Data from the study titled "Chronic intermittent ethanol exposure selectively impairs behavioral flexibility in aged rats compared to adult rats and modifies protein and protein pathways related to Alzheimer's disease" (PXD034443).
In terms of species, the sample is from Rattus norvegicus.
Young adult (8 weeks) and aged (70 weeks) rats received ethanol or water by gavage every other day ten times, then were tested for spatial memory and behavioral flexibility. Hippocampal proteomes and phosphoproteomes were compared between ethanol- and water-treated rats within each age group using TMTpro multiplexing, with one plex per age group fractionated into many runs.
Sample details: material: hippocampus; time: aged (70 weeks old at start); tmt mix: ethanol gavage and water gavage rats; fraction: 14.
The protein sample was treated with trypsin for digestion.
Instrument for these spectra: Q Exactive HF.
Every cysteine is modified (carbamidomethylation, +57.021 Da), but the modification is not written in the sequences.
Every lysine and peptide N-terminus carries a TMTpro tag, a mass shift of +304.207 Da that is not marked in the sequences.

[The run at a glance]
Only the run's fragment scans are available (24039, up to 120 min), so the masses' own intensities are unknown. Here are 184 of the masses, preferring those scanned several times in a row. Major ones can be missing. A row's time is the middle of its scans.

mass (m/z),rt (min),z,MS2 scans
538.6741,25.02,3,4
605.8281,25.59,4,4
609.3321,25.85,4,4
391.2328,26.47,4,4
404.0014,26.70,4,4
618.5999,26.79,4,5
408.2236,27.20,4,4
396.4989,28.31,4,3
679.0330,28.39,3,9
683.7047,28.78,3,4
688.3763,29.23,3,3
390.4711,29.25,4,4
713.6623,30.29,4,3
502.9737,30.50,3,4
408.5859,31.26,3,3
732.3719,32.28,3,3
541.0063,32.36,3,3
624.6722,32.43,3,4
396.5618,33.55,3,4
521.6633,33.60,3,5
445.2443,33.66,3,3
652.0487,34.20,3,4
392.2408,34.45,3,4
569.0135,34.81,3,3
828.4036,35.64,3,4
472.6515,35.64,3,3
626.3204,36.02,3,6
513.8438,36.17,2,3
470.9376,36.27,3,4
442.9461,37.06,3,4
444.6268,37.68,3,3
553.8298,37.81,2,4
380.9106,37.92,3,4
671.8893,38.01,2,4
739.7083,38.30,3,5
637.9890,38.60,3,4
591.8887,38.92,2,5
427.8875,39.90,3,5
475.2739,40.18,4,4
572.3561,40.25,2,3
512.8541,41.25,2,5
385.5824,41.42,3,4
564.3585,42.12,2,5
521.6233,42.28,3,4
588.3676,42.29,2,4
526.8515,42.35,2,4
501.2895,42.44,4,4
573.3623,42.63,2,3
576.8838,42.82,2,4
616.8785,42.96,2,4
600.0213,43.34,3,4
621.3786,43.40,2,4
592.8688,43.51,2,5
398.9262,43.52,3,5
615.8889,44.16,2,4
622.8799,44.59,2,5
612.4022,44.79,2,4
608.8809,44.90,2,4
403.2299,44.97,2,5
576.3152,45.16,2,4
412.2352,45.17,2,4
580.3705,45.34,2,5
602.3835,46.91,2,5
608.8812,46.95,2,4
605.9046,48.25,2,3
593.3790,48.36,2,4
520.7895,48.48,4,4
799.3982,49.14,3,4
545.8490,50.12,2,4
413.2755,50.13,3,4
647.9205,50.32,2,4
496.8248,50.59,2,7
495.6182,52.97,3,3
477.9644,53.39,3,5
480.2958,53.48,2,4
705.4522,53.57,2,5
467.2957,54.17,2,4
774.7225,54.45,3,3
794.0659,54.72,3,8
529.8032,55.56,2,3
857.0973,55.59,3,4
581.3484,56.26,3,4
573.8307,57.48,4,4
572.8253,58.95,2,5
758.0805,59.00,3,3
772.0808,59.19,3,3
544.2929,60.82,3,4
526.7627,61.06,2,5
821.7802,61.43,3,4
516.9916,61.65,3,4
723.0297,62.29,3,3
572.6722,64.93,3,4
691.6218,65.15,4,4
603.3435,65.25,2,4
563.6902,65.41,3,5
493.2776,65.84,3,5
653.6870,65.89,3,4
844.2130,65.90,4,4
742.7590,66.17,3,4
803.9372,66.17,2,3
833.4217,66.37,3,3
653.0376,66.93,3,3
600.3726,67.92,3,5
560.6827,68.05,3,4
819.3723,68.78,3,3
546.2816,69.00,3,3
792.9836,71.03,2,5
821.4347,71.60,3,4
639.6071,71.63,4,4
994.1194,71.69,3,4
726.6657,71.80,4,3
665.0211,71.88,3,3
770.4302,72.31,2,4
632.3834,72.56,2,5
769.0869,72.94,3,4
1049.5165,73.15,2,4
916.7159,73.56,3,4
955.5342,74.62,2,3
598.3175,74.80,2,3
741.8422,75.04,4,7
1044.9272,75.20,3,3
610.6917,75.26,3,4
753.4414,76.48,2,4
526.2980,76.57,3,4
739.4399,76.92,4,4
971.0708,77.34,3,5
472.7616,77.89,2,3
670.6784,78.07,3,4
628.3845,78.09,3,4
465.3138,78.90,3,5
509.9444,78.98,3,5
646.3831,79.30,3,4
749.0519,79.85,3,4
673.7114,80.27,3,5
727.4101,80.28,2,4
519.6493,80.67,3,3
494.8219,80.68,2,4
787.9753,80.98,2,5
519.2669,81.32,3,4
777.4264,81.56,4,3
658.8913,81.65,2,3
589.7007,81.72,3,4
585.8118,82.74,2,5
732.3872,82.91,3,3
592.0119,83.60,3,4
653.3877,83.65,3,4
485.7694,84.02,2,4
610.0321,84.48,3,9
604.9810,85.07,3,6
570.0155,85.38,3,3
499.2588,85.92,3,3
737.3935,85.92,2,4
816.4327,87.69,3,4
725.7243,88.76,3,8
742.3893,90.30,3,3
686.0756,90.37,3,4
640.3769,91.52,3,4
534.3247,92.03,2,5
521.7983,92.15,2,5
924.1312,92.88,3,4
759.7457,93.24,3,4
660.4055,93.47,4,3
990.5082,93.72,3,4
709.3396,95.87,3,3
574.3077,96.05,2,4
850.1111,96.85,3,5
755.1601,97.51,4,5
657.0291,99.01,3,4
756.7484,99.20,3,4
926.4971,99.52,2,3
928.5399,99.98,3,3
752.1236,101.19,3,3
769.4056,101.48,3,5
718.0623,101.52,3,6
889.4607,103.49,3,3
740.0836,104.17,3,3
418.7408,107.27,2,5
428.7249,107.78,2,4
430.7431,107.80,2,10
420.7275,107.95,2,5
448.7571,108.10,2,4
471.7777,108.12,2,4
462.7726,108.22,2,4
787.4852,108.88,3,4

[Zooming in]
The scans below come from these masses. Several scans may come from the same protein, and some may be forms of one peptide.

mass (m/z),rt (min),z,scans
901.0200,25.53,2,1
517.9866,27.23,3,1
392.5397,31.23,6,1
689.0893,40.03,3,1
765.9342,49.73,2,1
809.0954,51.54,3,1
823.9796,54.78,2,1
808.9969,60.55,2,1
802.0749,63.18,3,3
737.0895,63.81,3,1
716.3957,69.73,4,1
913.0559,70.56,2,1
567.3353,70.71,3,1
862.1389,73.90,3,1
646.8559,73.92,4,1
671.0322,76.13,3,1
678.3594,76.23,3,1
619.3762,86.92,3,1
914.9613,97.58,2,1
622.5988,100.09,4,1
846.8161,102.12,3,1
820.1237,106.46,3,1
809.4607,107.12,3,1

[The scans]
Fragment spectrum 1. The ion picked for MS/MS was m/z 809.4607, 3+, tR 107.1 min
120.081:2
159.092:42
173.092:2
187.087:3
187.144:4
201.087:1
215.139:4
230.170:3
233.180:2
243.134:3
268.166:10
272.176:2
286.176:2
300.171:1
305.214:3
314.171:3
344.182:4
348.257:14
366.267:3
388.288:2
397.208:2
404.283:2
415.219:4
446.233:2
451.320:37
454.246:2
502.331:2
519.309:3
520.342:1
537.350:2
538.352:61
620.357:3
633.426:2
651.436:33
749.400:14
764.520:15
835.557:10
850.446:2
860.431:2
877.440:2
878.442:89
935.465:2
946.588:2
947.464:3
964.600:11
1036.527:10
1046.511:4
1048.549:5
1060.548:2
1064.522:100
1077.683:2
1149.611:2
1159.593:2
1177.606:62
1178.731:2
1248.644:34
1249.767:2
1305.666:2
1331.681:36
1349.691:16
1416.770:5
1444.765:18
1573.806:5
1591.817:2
Proposed peptide: VDTEEWIATIEALLSK
Reliability: 99%
Interpreted peaks: 159.092 Imm-W, 173.092 int AT, 187.144 int TI-CO, 201.087 int EA, 215.139 int TI, 243.134 int IE, 268.166 int IAT-H2O, 272.176 int WI-CO, 286.176 int IAT, 300.171 int WI, 305.214 intact tag, 314.171 int IEA, 344.182 int TIE, 404.283 b1, 415.219 int ATIE, 451.320 y1, 519.309 b2, 520.342 y2-H2O, 538.352 y2, 620.357 b3, 633.426 y3-H2O, 651.436 y3, 749.400 b4, 764.520 y4, 835.557 y5, 850.446 a5, 860.431 b5-H2O, 878.442 b5, 946.588 y6-H2O, 964.600 y6, 1036.527 a6, 1046.511 b6-H2O, 1064.522 b6, 1077.683 y7, 1149.611 a7, 1159.593 b7-H2O, 1177.606 b7, 1178.731 y8, 1248.644 b8, 1249.767 y9, 1331.681 b9-H2O, 1349.691 b9, 1444.765 b10-H2O, 1573.806 b11-H2O, 1591.817 b11

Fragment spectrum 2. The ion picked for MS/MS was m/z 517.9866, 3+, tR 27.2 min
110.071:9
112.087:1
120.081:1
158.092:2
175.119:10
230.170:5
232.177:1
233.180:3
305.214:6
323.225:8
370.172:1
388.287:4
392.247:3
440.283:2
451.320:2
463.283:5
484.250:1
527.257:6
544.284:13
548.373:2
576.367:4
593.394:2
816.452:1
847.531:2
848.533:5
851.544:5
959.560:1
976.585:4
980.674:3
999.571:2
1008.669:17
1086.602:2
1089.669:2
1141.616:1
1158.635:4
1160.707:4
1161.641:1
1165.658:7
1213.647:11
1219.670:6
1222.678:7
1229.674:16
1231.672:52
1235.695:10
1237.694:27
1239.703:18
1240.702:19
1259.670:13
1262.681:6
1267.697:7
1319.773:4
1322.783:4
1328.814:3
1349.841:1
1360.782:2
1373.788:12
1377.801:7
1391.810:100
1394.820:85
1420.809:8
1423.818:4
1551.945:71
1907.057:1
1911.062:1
Proposed peptide: SAIKPSGQR
Reliability: 90%
Interpreted peaks: 112.087 Imm-R-NH3, 158.092 y1-NH3, 175.119 y1, 305.214 intact tag, 392.247 b1, 463.283 b2, 527.257 y5-NH3, 544.284 y5, 548.373 a3, 576.367 b3, 959.560 y6-NH3, 976.585 y6, 980.674 a4, 1008.669 b4, 1089.669 y7, 1160.707 y8, 1551.945 precursor

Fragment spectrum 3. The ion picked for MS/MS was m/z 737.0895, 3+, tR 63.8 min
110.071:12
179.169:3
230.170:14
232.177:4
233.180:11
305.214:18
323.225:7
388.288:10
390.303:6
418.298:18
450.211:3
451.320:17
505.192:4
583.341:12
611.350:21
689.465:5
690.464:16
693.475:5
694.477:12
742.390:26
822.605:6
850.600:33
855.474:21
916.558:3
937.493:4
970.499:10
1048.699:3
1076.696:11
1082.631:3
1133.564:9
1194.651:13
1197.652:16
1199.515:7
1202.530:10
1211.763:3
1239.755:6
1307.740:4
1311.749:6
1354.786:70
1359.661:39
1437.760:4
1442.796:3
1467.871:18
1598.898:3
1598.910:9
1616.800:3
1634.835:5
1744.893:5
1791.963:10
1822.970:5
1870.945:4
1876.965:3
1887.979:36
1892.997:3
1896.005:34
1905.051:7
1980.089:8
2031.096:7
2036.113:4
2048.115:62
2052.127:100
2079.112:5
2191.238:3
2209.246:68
Proposed peptide: LKPEYDIMCK
Reliability: 99%
Interpreted peaks: 305.214 intact tag, 390.303 a1, 418.298 b1, 451.320 y1, 505.192 int PEYD, 611.350 y2, 742.390 y3, 822.605 a2, 850.600 b2, 855.474 y4, 970.499 y5, 1048.699 a4, 1076.696 b4, 1133.564 y6, 1211.763 a5, 1239.755 b5, 1354.786 b6, 1359.661 y8, 1467.871 b7, 1598.910 b8, 1791.963 y9, 2209.246 precursor

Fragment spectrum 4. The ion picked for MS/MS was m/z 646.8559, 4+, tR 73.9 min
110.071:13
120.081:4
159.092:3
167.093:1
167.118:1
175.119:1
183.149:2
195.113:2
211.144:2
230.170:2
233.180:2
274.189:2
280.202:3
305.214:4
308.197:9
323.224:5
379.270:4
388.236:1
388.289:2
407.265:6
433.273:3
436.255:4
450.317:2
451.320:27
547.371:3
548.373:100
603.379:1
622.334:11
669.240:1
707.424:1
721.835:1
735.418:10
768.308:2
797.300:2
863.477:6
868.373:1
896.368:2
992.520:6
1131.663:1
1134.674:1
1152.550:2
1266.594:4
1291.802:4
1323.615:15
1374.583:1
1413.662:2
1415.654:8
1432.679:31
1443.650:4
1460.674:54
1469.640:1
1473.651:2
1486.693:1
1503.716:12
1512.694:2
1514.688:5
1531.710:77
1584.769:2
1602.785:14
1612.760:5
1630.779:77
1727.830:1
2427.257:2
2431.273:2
Proposed peptide: MWIQECNGHAVPPLVPK
Reliability: 99%
Interpreted peaks: 110.071 Imm-H, 159.092 Imm-W, 167.118 int PP-CO, 183.149 int PL-CO, 195.113 int PP, 211.144 int PL, 305.214 intact tag, 308.197 int PPL, 407.265 int VPPL, 436.255 b1, 451.320 y1, 548.373 y2, 622.334 b2, 707.424 a3, 721.835 b9-H2O++, 735.418 b3, 863.477 b4, 992.520 b5, 1152.550 b6, 1266.594 b7, 1323.615 b8, 1432.679 a9, 1443.650 b9-NH3, 1460.674 b9, 1503.716 a10, 1514.688 b10-NH3, 1531.710 b10, 1602.785 a11, 1612.760 b11-H2O, 1630.779 b11, 1727.830 b12

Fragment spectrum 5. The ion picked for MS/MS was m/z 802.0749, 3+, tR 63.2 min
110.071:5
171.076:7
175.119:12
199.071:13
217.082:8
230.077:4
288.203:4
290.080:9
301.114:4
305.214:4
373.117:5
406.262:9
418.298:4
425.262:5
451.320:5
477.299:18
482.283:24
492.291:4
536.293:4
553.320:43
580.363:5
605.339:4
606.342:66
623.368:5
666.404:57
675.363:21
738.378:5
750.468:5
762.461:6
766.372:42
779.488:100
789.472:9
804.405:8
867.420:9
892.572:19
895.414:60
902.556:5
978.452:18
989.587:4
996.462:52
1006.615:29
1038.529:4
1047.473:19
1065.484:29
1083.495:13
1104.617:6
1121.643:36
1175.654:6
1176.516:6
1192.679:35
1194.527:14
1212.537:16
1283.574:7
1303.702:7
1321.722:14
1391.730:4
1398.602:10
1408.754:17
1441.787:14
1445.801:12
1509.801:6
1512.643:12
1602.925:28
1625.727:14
Proposed peptide: TAECETSEADNILLAGHLR
Reliability: 99%
Interpreted peaks: 110.071 Imm-H, 175.119 y1, 199.071 int SE-H2O, 217.082 int SE, 230.077 int DN, 288.203 y2, 290.080 int EC, 301.114 int ADN, 305.214 intact tag, 406.262 b1, 425.262 y3, 477.299 b2, 482.283 y4, 536.293 y5-NH3, 553.320 y5, 606.342 b3, 666.404 y6, 738.378 a4, 762.461 y7-NH3, 766.372 b4, 779.488 y7, 867.420 a5, 892.572 y8, 895.414 b5, 978.452 b6-H2O, 989.587 y9-NH3, 996.462 b6, 1006.615 y9, 1065.484 b7-H2O, 1083.495 b7, 1104.617 y10-NH3, 1121.643 y10, 1175.654 y11-NH3, 1192.679 y11, 1194.527 b8-H2O, 1212.537 b8, 1283.574 b9, 1303.702 y12-H2O, 1321.722 y12, 1391.730 y13-NH3, 1398.602 b10, 1408.754 y13, 1509.801 y14, 1512.643 b11, 1625.727 b12

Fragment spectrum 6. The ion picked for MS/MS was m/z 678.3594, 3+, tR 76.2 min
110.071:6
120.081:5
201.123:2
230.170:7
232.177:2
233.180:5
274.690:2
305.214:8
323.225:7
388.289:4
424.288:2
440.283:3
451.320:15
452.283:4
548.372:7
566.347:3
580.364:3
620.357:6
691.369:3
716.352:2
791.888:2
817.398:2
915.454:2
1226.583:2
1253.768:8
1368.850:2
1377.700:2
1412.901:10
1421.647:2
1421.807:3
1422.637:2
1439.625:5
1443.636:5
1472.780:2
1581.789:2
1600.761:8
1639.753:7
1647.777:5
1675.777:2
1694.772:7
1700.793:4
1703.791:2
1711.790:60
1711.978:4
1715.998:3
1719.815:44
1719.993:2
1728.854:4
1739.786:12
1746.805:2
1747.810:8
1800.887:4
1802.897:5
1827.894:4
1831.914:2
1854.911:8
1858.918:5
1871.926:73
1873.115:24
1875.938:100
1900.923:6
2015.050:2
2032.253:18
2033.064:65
Proposed peptide: unknown

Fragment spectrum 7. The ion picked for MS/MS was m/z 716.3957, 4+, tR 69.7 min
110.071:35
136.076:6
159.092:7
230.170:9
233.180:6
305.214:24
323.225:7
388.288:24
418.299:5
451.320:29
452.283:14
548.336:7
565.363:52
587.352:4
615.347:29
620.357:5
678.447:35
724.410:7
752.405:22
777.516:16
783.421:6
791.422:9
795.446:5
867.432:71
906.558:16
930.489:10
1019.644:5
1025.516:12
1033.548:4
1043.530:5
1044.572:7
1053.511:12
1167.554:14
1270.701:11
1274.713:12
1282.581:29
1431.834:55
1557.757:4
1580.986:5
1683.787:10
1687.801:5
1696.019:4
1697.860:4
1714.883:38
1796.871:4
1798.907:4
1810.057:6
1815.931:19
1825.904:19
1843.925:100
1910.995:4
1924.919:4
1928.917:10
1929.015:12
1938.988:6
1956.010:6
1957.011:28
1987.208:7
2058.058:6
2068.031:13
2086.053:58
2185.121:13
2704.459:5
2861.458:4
Proposed peptide: FYHDWNDKEIEVLNK
Reliability: 99%
Interpreted peaks: 110.071 Imm-H, 136.076 Imm-Y, 159.092 Imm-W, 305.214 intact tag, 451.320 y1, 452.283 b1, 548.336 y2-NH3, 565.363 y2, 587.352 a2, 615.347 b2, 678.447 y3, 724.410 a3, 752.405 b3, 777.516 y4, 791.422 int NDKE, 867.432 b4, 906.558 y5, 1019.644 y6, 1025.516 a5, 1043.530 b11++, 1053.511 b5, 1167.554 b6, 1282.581 b7, 1580.986 y8, 1696.019 y9, 1697.860 b8-NH3, 1714.883 b8, 1810.057 y10, 1815.931 a9, 1825.904 b9-H2O, 1843.925 b9, 1929.015 a10, 1938.988 b10-H2O, 1957.011 b10, 2058.058 a11, 2068.031 b11-H2O, 2086.053 b11, 2185.121 b12

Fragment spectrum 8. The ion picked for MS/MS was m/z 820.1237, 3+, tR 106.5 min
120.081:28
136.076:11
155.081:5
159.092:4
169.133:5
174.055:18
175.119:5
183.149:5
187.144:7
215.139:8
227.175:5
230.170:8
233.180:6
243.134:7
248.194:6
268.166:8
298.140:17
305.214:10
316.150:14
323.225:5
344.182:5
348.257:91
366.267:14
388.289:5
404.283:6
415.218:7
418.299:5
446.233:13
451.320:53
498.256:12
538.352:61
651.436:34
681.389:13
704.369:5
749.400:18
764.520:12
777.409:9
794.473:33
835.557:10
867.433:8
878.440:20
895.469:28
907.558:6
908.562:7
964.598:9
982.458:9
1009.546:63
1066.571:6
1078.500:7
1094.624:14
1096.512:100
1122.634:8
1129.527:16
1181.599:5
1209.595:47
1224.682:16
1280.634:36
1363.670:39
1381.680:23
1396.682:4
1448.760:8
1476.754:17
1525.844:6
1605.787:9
Against scan 1, this peptide measures about 31.99 Da heavier. Shared peaks include scan 1's b4, b5, y1, y2, y3, y4, y5 and y6. Moved by the same mass: scan 1's b6 to 1096.512, b7 to 1209.595, b8 to 1280.634, b9 to 1381.680.
Proposed peptide: VDTEEW[+31.9898]IATIEALLSK
Reliability: 90%
Interpreted peaks: 159.092 Imm-W, 187.144 int TI-CO, 215.139 int TI, 227.175 int LL, 243.134 int IE, 305.214 intact tag, 344.182 int TIE, 404.283 b1, 415.218 int ATIE, 451.320 y1, 538.352 y2, 651.436 y3, 749.400 b4, 764.520 y4, 835.557 y5, 878.440 b5, 964.598 y6, 1078.500 b6-H2O, 1096.512 b6, 1181.599 a7, 1209.595 b7, 1280.634 b8, 1363.670 b9-H2O, 1381.680 b9, 1476.754 b10-H2O, 1605.787 b11-H2O

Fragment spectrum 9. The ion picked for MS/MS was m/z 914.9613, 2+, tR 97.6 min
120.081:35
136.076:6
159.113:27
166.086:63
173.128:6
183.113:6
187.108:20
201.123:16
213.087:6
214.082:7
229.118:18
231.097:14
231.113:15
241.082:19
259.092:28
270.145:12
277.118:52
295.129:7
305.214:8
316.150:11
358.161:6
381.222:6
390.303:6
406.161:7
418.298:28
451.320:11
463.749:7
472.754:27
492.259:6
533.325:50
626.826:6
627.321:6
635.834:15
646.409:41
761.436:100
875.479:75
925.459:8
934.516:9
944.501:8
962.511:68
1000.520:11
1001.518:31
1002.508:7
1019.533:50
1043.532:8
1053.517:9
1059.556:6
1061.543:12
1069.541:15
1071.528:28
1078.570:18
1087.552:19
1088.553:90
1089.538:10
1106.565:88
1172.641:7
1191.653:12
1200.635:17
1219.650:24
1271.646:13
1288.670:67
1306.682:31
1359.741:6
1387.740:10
Proposed peptide: LDLDNSGSLSVEEF
Reliability: 99%
Interpreted peaks: 120.081 Imm-F, 159.113 int SV-CO, 166.086 y1, 173.128 int SL-CO, 183.113 int SL-H2O, 187.108 int SV, 201.123 int SL, 229.118 int DL, 231.097 int EE-CO, 241.082 int EE-H2O, 259.092 int EE, 277.118 y2-H2O, 295.129 y2, 305.214 intact tag, 316.150 int SVE, 358.161 int VEE, 390.303 a1, 406.161 y3-H2O, 418.298 b1, 533.325 b2, 646.409 b3, 761.436 b4, 875.479 b5, 934.516 a6, 944.501 b6-H2O, 962.511 b6, 1001.518 b7-H2O, 1002.508 b7-NH3, 1019.533 b7, 1078.570 a8, 1088.553 b8-H2O, 1089.538 b8-NH3, 1106.565 b8, 1191.653 a9, 1219.650 b9, 1288.670 b10-H2O, 1306.682 b10, 1387.740 b11-H2O

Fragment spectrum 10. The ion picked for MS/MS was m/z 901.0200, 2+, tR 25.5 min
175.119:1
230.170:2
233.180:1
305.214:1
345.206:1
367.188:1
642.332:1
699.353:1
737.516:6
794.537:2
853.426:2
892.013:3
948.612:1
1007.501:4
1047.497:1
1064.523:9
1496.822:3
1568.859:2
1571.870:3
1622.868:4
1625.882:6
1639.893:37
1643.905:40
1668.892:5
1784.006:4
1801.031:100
Proposed peptide: KGPGPGGPGGAGGAR
Reliability: 90%
Interpreted peaks: 175.119 y1, 305.214 intact tag, 642.332 y8, 699.353 y9, 737.516 b1, 794.537 b2, 853.426 y11, 892.013 precursor-H2O++, 948.612 b4, 1007.501 y13, 1047.497 y14-NH3, 1064.523 y14, 1801.031 precursor

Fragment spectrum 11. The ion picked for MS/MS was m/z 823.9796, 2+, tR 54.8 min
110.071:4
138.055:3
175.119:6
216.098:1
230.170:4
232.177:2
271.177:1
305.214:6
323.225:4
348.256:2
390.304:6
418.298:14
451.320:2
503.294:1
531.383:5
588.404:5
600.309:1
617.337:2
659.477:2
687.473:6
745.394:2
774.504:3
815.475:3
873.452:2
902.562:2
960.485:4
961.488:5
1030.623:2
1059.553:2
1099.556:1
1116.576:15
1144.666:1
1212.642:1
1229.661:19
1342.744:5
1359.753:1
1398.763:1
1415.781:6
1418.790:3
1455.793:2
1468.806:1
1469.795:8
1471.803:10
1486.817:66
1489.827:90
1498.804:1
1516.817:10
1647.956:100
Proposed peptide: LLGVSQQNSQIR
Reliability: 99%
Interpreted peaks: 175.119 y1, 271.177 y2-NH3, 305.214 intact tag, 390.304 a1, 418.298 b1, 503.294 y4, 531.383 b2, 588.404 b3, 600.309 y5-NH3, 617.337 y5, 659.477 a4, 687.473 b4, 745.394 y6, 774.504 b5, 873.452 y7, 902.562 b6, 960.485 y8, 1030.623 b7, 1059.553 y9, 1099.556 y10-NH3, 1116.576 y10, 1144.666 b8, 1212.642 y11-NH3, 1229.661 y11, 1359.753 b10

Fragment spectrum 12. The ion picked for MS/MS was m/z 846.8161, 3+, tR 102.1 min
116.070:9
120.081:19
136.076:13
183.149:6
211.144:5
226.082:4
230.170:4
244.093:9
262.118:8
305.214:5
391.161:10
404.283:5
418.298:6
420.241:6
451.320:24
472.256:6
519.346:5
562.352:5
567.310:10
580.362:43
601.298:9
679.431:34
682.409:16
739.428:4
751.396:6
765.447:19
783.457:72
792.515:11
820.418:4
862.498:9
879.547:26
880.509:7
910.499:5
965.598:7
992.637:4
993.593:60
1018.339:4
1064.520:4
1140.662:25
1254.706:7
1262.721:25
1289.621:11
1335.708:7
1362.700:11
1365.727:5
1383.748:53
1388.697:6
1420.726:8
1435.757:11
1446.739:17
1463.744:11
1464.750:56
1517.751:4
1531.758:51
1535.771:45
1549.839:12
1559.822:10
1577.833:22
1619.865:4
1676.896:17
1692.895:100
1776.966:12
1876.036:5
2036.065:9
Proposed peptide: LTYTPIFNEYISLVEK
Reliability: 99%
Interpreted peaks: 120.081 Imm-F, 136.076 Imm-Y, 183.149 int PI-CO, 211.144 int PI, 226.082 int NE-H2O, 244.093 int NE, 262.118 int FN, 305.214 intact tag, 391.161 int FNE, 418.298 b1, 451.320 y1, 472.256 int PIFN, 519.346 b2, 562.352 y2-H2O, 580.362 y2, 601.298 int PIFNE, 679.431 y3, 682.409 b3, 765.447 b4-H2O, 783.457 b4, 792.515 y4, 862.498 b5-H2O, 879.547 y5, 880.509 b5, 965.598 a6, 992.637 y6, 993.593 b6, 1140.662 b7, 1254.706 b8, 1365.727 b9-H2O, 1383.748 b9

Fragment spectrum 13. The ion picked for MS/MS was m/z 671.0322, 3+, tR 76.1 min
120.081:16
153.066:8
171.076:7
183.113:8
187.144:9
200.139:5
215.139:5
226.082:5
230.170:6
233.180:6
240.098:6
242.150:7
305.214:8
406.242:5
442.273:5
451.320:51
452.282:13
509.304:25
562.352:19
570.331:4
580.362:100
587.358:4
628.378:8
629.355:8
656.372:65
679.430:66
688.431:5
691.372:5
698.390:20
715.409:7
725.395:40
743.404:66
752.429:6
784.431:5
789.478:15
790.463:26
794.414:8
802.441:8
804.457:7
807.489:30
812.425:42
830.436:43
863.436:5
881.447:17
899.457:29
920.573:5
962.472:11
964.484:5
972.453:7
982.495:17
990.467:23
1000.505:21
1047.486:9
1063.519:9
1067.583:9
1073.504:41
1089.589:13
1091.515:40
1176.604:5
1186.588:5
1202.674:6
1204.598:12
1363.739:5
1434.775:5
Proposed peptide: FGFSSCTLQVEK
Reliability: 99%
Interpreted peaks: 120.081 Imm-F, 187.144 int TL-CO, 215.139 int TL, 242.150 int LQ, 305.214 intact tag, 451.320 y1, 452.282 b1, 509.304 b2, 562.352 y2-H2O, 580.362 y2, 628.378 a3, 656.372 b3, 679.430 y3, 715.409 a4, 725.395 b4-H2O, 743.404 b4, 789.478 y4-H2O, 790.463 y4-NH3, 802.441 a5, 807.489 y4, 812.425 b5-H2O, 830.436 b5, 920.573 y5, 962.472 a6, 972.453 b6-H2O, 990.467 b6, 1063.519 a7, 1073.504 b7-H2O, 1091.515 b7, 1176.604 a8, 1186.588 b8-H2O, 1204.598 b8
Further peaks fit a co-eluting peptide: HQQLLGEVLTQLSSR, charge 3, m/z 671.72; its peaks: 570.331 b2, 691.372 y6, 698.390 b3, 804.457 y7, 1089.589 y10, 1202.674 y11

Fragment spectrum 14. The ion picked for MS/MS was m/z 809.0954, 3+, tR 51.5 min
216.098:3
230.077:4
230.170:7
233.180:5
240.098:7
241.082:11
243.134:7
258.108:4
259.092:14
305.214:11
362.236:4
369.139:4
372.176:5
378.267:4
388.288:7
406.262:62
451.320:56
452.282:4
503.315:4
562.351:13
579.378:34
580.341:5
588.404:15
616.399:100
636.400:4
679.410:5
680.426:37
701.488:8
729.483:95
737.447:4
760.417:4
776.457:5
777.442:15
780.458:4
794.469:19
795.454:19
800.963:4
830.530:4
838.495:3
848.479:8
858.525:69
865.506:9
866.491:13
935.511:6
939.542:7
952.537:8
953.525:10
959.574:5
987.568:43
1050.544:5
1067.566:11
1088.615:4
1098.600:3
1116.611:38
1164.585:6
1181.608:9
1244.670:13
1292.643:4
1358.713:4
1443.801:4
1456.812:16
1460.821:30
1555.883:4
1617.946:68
Proposed peptide: TPIIEEEQNNSAN[+0.9840]TQK
Reliability: 45%
Other contenders: TPIIEEEQNN[+0.9840]SANTQK (prob. 40%)
Interpreted peaks for the leading candidate: 240.098 int EQ-H2O, 241.082 int EE-H2O, 243.134 int IE, 258.108 int EQ, 259.092 int EE, 305.214 intact tag, 372.176 int IEE, 378.267 a1, 406.262 b1, 451.320 y1, 503.315 b2, 562.351 y2-NH3, 579.378 y2, 588.404 a3, 616.399 b3, 680.426 y3, 701.488 a4, 729.483 b4, 777.442 y4-H2O, 795.454 y4, 830.530 a5, 848.479 y5-H2O, 858.525 b5, 866.491 y5, 935.511 y6-H2O, 953.525 y6, 959.574 a6, 987.568 b6, 1050.544 y7-NH3, 1067.566 y7, 1088.615 a7, 1098.600 b7-H2O, 1116.611 b7, 1164.585 y8-NH3, 1181.608 y8, 1244.670 b8, 1292.643 y9-NH3, 1358.713 b9

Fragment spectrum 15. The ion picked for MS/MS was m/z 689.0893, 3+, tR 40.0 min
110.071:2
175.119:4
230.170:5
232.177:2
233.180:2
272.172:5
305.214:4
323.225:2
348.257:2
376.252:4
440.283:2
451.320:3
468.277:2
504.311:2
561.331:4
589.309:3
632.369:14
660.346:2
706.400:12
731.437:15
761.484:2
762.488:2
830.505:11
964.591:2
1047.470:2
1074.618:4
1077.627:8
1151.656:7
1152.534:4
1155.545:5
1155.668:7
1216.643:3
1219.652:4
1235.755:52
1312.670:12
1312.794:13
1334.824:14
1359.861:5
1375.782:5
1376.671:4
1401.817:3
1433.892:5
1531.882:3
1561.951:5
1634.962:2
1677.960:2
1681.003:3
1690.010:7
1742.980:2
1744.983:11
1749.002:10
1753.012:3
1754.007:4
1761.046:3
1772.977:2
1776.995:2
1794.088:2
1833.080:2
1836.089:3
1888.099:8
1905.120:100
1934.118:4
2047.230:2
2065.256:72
Proposed peptide: AGAGAVVPKPSHLPR
Reliability: 99%
Interpreted peaks: 110.071 Imm-H, 175.119 y1, 272.172 y2, 305.214 intact tag, 348.257 a1, 376.252 b1, 504.311 b3, 561.331 b4, 632.369 b5, 706.400 y6, 731.437 b6, 830.505 b7, 964.591 int PKPSHL, 1235.755 y8, 1334.824 y9, 1359.861 b9, 1433.892 y10, 1561.951 y12, 1681.003 b12, 1690.010 y14, 1794.088 b13, 2065.256 precursor

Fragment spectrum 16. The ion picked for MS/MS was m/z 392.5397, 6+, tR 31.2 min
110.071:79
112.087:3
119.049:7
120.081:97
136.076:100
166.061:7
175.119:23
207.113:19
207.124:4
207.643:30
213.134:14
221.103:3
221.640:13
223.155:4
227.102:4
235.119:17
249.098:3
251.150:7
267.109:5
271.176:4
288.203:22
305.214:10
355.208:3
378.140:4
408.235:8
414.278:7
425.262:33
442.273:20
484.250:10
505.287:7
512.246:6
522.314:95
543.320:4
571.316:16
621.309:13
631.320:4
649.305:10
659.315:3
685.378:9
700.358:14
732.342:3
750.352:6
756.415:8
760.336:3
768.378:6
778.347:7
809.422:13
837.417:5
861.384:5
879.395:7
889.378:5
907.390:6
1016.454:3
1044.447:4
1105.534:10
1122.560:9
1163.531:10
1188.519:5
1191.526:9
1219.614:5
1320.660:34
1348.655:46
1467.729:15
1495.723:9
Proposed peptide: HEEHERPEFVAYPHLR
Reliability: 99%
Interpreted peaks: 110.071 Imm-H, 112.087 Imm-R-NH3, 120.081 Imm-F, 136.076 Imm-Y, 175.119 y1, 207.124 int PH-CO, 213.134 y3++, 221.640 b1++, 223.155 int HL-CO, 227.102 int PE, 235.119 int PH, 249.098 int EH-H2O, 251.150 int HL, 267.109 int EH, 271.176 y2-NH3, 288.203 y2, 305.214 intact tag, 408.235 y3-NH3, 414.278 a1, 425.262 y3, 442.273 b1, 505.287 y4-NH3, 512.246 int ERPE, 522.314 y4, 543.320 a2, 571.316 b2, 685.378 y5, 700.358 b3, 756.415 y6, 809.422 a4, 837.417 b4, 1105.534 b6-NH3, 1122.560 b6, 1219.614 b7, 1320.660 a8, 1348.655 b8, 1467.729 a9, 1495.723 b9

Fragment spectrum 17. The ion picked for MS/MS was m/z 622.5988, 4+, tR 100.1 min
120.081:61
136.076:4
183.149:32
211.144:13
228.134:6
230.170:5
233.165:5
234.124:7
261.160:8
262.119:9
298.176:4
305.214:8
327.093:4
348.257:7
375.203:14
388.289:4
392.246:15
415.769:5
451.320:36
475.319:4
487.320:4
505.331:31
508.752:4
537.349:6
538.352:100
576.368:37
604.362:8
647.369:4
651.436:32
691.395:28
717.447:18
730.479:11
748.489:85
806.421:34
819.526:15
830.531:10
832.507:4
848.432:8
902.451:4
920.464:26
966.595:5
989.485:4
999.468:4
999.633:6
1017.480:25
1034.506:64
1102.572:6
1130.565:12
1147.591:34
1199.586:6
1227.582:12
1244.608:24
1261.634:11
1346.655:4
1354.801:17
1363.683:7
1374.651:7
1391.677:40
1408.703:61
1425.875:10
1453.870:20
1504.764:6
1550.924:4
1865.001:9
Proposed peptide: SLADDNNLNFLFAPLSK
Reliability: 99%
Interpreted peaks: 120.081 Imm-F, 183.149 int PL-CO, 211.144 int PL, 228.134 int NL, 233.165 int FL-CO, 234.124 int NF-CO, 261.160 int FL, 262.119 int NF, 298.176 int PLS, 305.214 intact tag, 375.203 int LNF, 392.246 b1, 451.320 y1, 487.320 b2-H2O, 505.331 b2, 538.352 y2, 576.368 b3, 651.436 y3, 691.395 b4, 730.479 y4-H2O, 748.489 y4, 806.421 b5, 819.526 y5, 902.451 b6-H2O, 920.464 b6, 966.595 y6, 1017.480 b7-NH3, 1034.506 b7, 1130.565 b8-NH3, 1147.591 b8, 1244.608 b9-NH3, 1261.634 b9, 1391.677 b10-NH3, 1408.703 b10, 1453.870 y10, 1504.764 b11-NH3

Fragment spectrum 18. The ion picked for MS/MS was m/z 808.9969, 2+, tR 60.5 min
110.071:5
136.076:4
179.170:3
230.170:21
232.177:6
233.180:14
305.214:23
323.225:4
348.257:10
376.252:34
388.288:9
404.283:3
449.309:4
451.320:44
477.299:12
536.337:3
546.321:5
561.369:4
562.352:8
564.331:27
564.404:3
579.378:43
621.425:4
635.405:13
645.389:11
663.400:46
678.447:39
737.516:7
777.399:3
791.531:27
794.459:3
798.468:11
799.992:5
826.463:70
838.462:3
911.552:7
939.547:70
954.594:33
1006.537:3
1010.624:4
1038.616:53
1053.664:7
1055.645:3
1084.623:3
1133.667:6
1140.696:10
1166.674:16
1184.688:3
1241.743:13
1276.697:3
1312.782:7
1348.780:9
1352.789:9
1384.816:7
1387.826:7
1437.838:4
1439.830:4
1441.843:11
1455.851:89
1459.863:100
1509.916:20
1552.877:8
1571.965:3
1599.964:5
Proposed peptide: ATSVYLVQK
Reliability: 99%
Interpreted peaks: 136.076 Imm-Y, 305.214 intact tag, 348.257 a1, 376.252 b1, 449.309 a2, 451.320 y1, 477.299 b2, 536.337 a3, 546.321 b3-H2O, 561.369 y2-H2O, 562.352 y2-NH3, 564.331 b3, 579.378 y2, 635.405 a4, 645.389 b4-H2O, 663.400 b4, 678.447 y3, 791.531 y4, 798.468 a5, 799.992 precursor-H2O++, 826.463 b5, 911.552 a6, 939.547 b6, 954.594 y5, 1010.624 a7, 1038.616 b7, 1053.664 y6, 1140.696 y7, 1166.674 b8, 1241.743 y8

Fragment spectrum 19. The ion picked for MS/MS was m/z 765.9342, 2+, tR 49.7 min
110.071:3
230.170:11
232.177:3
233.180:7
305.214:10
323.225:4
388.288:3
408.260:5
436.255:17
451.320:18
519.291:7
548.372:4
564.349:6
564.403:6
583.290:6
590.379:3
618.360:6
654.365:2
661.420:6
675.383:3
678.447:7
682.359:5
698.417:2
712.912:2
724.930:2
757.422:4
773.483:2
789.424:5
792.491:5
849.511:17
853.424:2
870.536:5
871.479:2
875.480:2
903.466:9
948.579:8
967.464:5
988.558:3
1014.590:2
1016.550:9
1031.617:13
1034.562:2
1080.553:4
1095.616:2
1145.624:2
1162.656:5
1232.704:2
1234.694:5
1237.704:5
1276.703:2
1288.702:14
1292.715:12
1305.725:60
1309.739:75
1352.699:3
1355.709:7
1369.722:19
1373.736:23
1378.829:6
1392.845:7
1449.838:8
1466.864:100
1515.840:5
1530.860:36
Proposed peptide: MM[+15.9949]VGNNLK
Reliability: 99%
Interpreted peaks: 305.214 intact tag, 408.260 a1, 436.255 b1, 451.320 y1, 519.291 b2-CH4SO, 564.403 y2, 583.290 b2, 618.360 b3-CH4SO, 654.365 a3, 661.420 y3-NH3, 675.383 b4-CH4SO, 678.447 y3, 682.359 b3, 757.422 precursor-NH3++, 789.424 b5-CH4SO, 792.491 y4, 849.511 y5, 853.424 b5, 903.466 b6-CH4SO, 948.579 y6, 967.464 b6, 1016.550 b7-CH4SO, 1031.617 y7-CH4SO, 1080.553 b7, 1095.616 y7, 1530.860 precursor

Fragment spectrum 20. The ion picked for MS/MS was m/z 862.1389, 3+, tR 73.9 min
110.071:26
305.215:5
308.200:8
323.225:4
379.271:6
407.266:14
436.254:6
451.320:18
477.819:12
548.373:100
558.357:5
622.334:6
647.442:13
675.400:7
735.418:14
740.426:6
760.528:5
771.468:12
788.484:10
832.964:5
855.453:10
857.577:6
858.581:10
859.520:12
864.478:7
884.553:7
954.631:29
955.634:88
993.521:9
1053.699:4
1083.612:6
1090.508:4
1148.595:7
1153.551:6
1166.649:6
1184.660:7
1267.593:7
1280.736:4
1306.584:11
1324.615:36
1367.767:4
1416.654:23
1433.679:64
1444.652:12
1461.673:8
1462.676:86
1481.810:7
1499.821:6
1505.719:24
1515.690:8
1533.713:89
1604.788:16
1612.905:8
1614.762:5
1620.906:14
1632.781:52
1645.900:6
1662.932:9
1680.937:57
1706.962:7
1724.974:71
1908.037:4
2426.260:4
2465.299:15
Same neutral mass as scan 4, in a different charge state and at about the same time. Recurring here: scan 4's b1, b2, b3, y1 and y2.
Proposed peptide: MWIQECNGHAVPPLVPK
Reliability: 99%
Interpreted peaks: 110.071 Imm-H, 305.215 intact tag, 407.266 int VPPL, 436.254 b1, 451.320 y1, 477.819 y6++, 548.373 y2, 622.334 b2, 647.442 y3, 735.418 b3, 760.528 y4, 857.577 y5, 954.631 y6, 1053.699 y7, 1306.584 b8-NH3

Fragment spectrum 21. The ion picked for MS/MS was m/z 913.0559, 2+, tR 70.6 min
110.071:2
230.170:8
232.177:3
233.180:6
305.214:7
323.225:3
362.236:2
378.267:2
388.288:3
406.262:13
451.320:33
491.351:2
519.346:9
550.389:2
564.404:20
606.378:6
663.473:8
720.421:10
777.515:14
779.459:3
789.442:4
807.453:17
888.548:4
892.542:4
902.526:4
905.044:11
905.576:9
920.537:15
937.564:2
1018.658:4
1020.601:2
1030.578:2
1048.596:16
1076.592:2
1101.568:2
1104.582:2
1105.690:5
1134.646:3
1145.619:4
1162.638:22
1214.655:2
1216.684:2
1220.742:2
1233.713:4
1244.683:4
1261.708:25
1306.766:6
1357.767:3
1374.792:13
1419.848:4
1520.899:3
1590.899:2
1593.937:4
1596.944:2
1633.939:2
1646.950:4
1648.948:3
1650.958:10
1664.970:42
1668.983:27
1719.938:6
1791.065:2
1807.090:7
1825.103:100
Proposed peptide: TLSNSLQNVIK
Reliability: 99%
Interpreted peaks: 305.214 intact tag, 378.267 a1, 406.262 b1, 451.320 y1, 491.351 a2, 519.346 b2, 564.404 y2, 606.378 b3, 663.473 y3, 720.421 b4, 777.515 y4, 779.459 a5, 789.442 b5-H2O, 807.453 b5, 888.548 y5-NH3, 892.542 a6, 902.526 b6-H2O, 905.576 y5, 920.537 b6, 1018.658 y6, 1020.601 a7, 1030.578 b7-H2O, 1048.596 b7, 1105.690 y7, 1134.646 a8, 1145.619 b8-NH3, 1162.638 b8, 1233.713 a9, 1244.683 b9-NH3, 1261.708 b9, 1306.766 y9, 1357.767 b10-NH3, 1374.792 b10, 1419.848 y10, 1825.103 precursor

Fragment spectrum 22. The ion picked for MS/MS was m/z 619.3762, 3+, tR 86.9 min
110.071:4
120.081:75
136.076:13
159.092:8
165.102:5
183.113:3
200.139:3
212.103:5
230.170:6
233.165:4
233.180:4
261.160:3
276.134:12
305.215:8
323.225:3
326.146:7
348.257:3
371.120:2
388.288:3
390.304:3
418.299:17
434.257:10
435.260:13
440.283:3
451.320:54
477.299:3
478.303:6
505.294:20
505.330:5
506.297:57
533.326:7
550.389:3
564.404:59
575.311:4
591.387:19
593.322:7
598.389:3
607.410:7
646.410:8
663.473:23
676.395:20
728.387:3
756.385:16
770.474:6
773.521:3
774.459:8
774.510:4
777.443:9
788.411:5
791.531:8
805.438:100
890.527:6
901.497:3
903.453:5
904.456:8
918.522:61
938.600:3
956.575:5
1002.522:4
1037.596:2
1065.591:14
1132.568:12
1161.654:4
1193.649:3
Proposed peptide: ISNGELFQVLK
Reliability: 99%
Interpreted peaks: 120.081 Imm-F, 233.165 int LF-CO, 261.160 int LF, 276.134 int FQ, 305.215 intact tag, 390.304 a1, 418.299 b1, 451.320 y1, 505.330 b2, 564.404 y2, 663.473 y3, 676.395 b4, 773.521 y4-H2O, 774.510 y4-NH3, 777.443 a5, 788.411 b5-NH3, 791.531 y4, 805.438 b5, 890.527 a6, 901.497 b6-NH3, 918.522 b6, 938.600 y5, 1037.596 a7, 1065.591 b7, 1193.649 b8

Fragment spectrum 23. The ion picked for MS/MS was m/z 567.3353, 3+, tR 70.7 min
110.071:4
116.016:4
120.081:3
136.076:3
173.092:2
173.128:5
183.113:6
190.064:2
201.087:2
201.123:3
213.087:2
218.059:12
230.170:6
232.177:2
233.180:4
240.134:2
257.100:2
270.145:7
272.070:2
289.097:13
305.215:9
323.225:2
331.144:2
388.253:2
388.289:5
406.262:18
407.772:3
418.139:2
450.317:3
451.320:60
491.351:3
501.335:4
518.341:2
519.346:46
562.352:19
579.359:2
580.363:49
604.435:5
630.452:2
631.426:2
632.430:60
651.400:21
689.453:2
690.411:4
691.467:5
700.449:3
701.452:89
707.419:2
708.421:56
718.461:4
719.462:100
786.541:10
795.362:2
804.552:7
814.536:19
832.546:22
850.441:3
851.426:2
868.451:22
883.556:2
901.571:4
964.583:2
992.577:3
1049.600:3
Proposed peptide: TLLSLCGAEK
Reliability: 99%
Interpreted peaks: 173.092 int AE-CO, 173.128 int LS-CO, 183.113 int LS-H2O, 190.064 int CG-CO, 201.087 int AE, 201.123 int LS, 218.059 int CG, 289.097 int CGA, 305.215 intact tag, 331.144 int LCG, 406.262 b1, 418.139 int CGAE, 451.320 y1, 491.351 a2, 501.335 b2-H2O, 519.346 b2, 562.352 y2-H2O, 580.363 y2, 604.435 a3, 632.430 b3, 651.400 y3, 690.411 y4-H2O, 691.467 a4, 701.452 b4-H2O, 708.421 y4, 719.462 b4, 804.552 a5, 814.536 b5-H2O, 832.546 b5, 850.441 y5-H2O, 851.426 y5-NH3, 868.451 y5, 964.583 a6, 992.577 b6, 1049.600 b7

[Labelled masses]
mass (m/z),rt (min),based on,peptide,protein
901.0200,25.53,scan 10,KGPGPGGPGGAGGAR,Nrgn
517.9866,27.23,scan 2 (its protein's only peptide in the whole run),SAIKPSGQR,Sh3bp4 (rests on one peptide)
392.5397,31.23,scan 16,HEEHERPEFVAYPHLR,Cox6a1
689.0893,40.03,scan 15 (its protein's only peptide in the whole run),AGAGAVVPKPSHLPR,Ndufs7 (rests on one peptide)
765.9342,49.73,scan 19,MM[+15.9949]VGNNLK,Ppp3r1 (or a close relative)
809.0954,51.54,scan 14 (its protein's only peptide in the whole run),TPIIEEEQNNSAN[+0.9840]TQK (site uncertain),Oxr1 (rests on one peptide)
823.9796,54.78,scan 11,LLGVSQQNSQIR,Usp24
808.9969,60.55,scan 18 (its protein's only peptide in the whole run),ATSVYLVQK,Dis3l2 (rests on one peptide)
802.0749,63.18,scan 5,TAECETSEADNILLAGHLR,Usp24
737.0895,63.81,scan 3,LKPEYDIMCK,Ola1
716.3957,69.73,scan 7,FYHDWNDKEIEVLNK,Ola1
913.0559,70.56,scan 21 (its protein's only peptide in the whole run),TLSNSLQNVIK,Exoc6b (rests on one peptide)
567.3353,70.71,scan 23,TLLSLCGAEK,Usp24
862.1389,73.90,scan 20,MWIQECNGHAVPPLVPK,Rab33a
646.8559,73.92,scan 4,MWIQECNGHAVPPLVPK,Rab33a
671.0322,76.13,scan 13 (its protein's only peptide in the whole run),FGFSSCTLQVEK,Slc30a3 (rests on one peptide)
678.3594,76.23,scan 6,unknown,-
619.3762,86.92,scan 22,ISNGELFQVLK,Ppp3r1 (or a close relative)
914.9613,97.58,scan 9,LDLDNSGSLSVEEF,Ppp3r1
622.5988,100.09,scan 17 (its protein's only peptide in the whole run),SLADDNNLNFLFAPLSK,Ccnyl1 (rests on one peptide)
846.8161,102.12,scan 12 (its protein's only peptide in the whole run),LTYTPIFNEYISLVEK,Arl2bp (rests on one peptide)
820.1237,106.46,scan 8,VDTEEW[+31.9898]IATIEALLSK,Usp24
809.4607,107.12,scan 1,VDTEEWIATIEALLSK,Usp24

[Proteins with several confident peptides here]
- Scans 1, 5, 8, 11 and 23: 4 peptides of ubiquitinyl hydrolase 1 (Usp24, A0A8I6A2B7). These scans cover residues 1570-1588, 1592-1601, 2203-2218 and 2333-2344 of its 2637 residues.
- Scans 3 and 7: 2 peptides of Obg-like ATPase 1 (Ola1, A0JPJ7). These scans cover residues 179-188 and 202-216 of its 396 residues.
- Scans 9, 19 and 22: 3 peptides of Calcineurin subunit B type 1 (Ppp3r1, P63100). These scans cover residues 30-43 and 107-125 of its 170 residues. 2 of the peptides could also come from a close relative.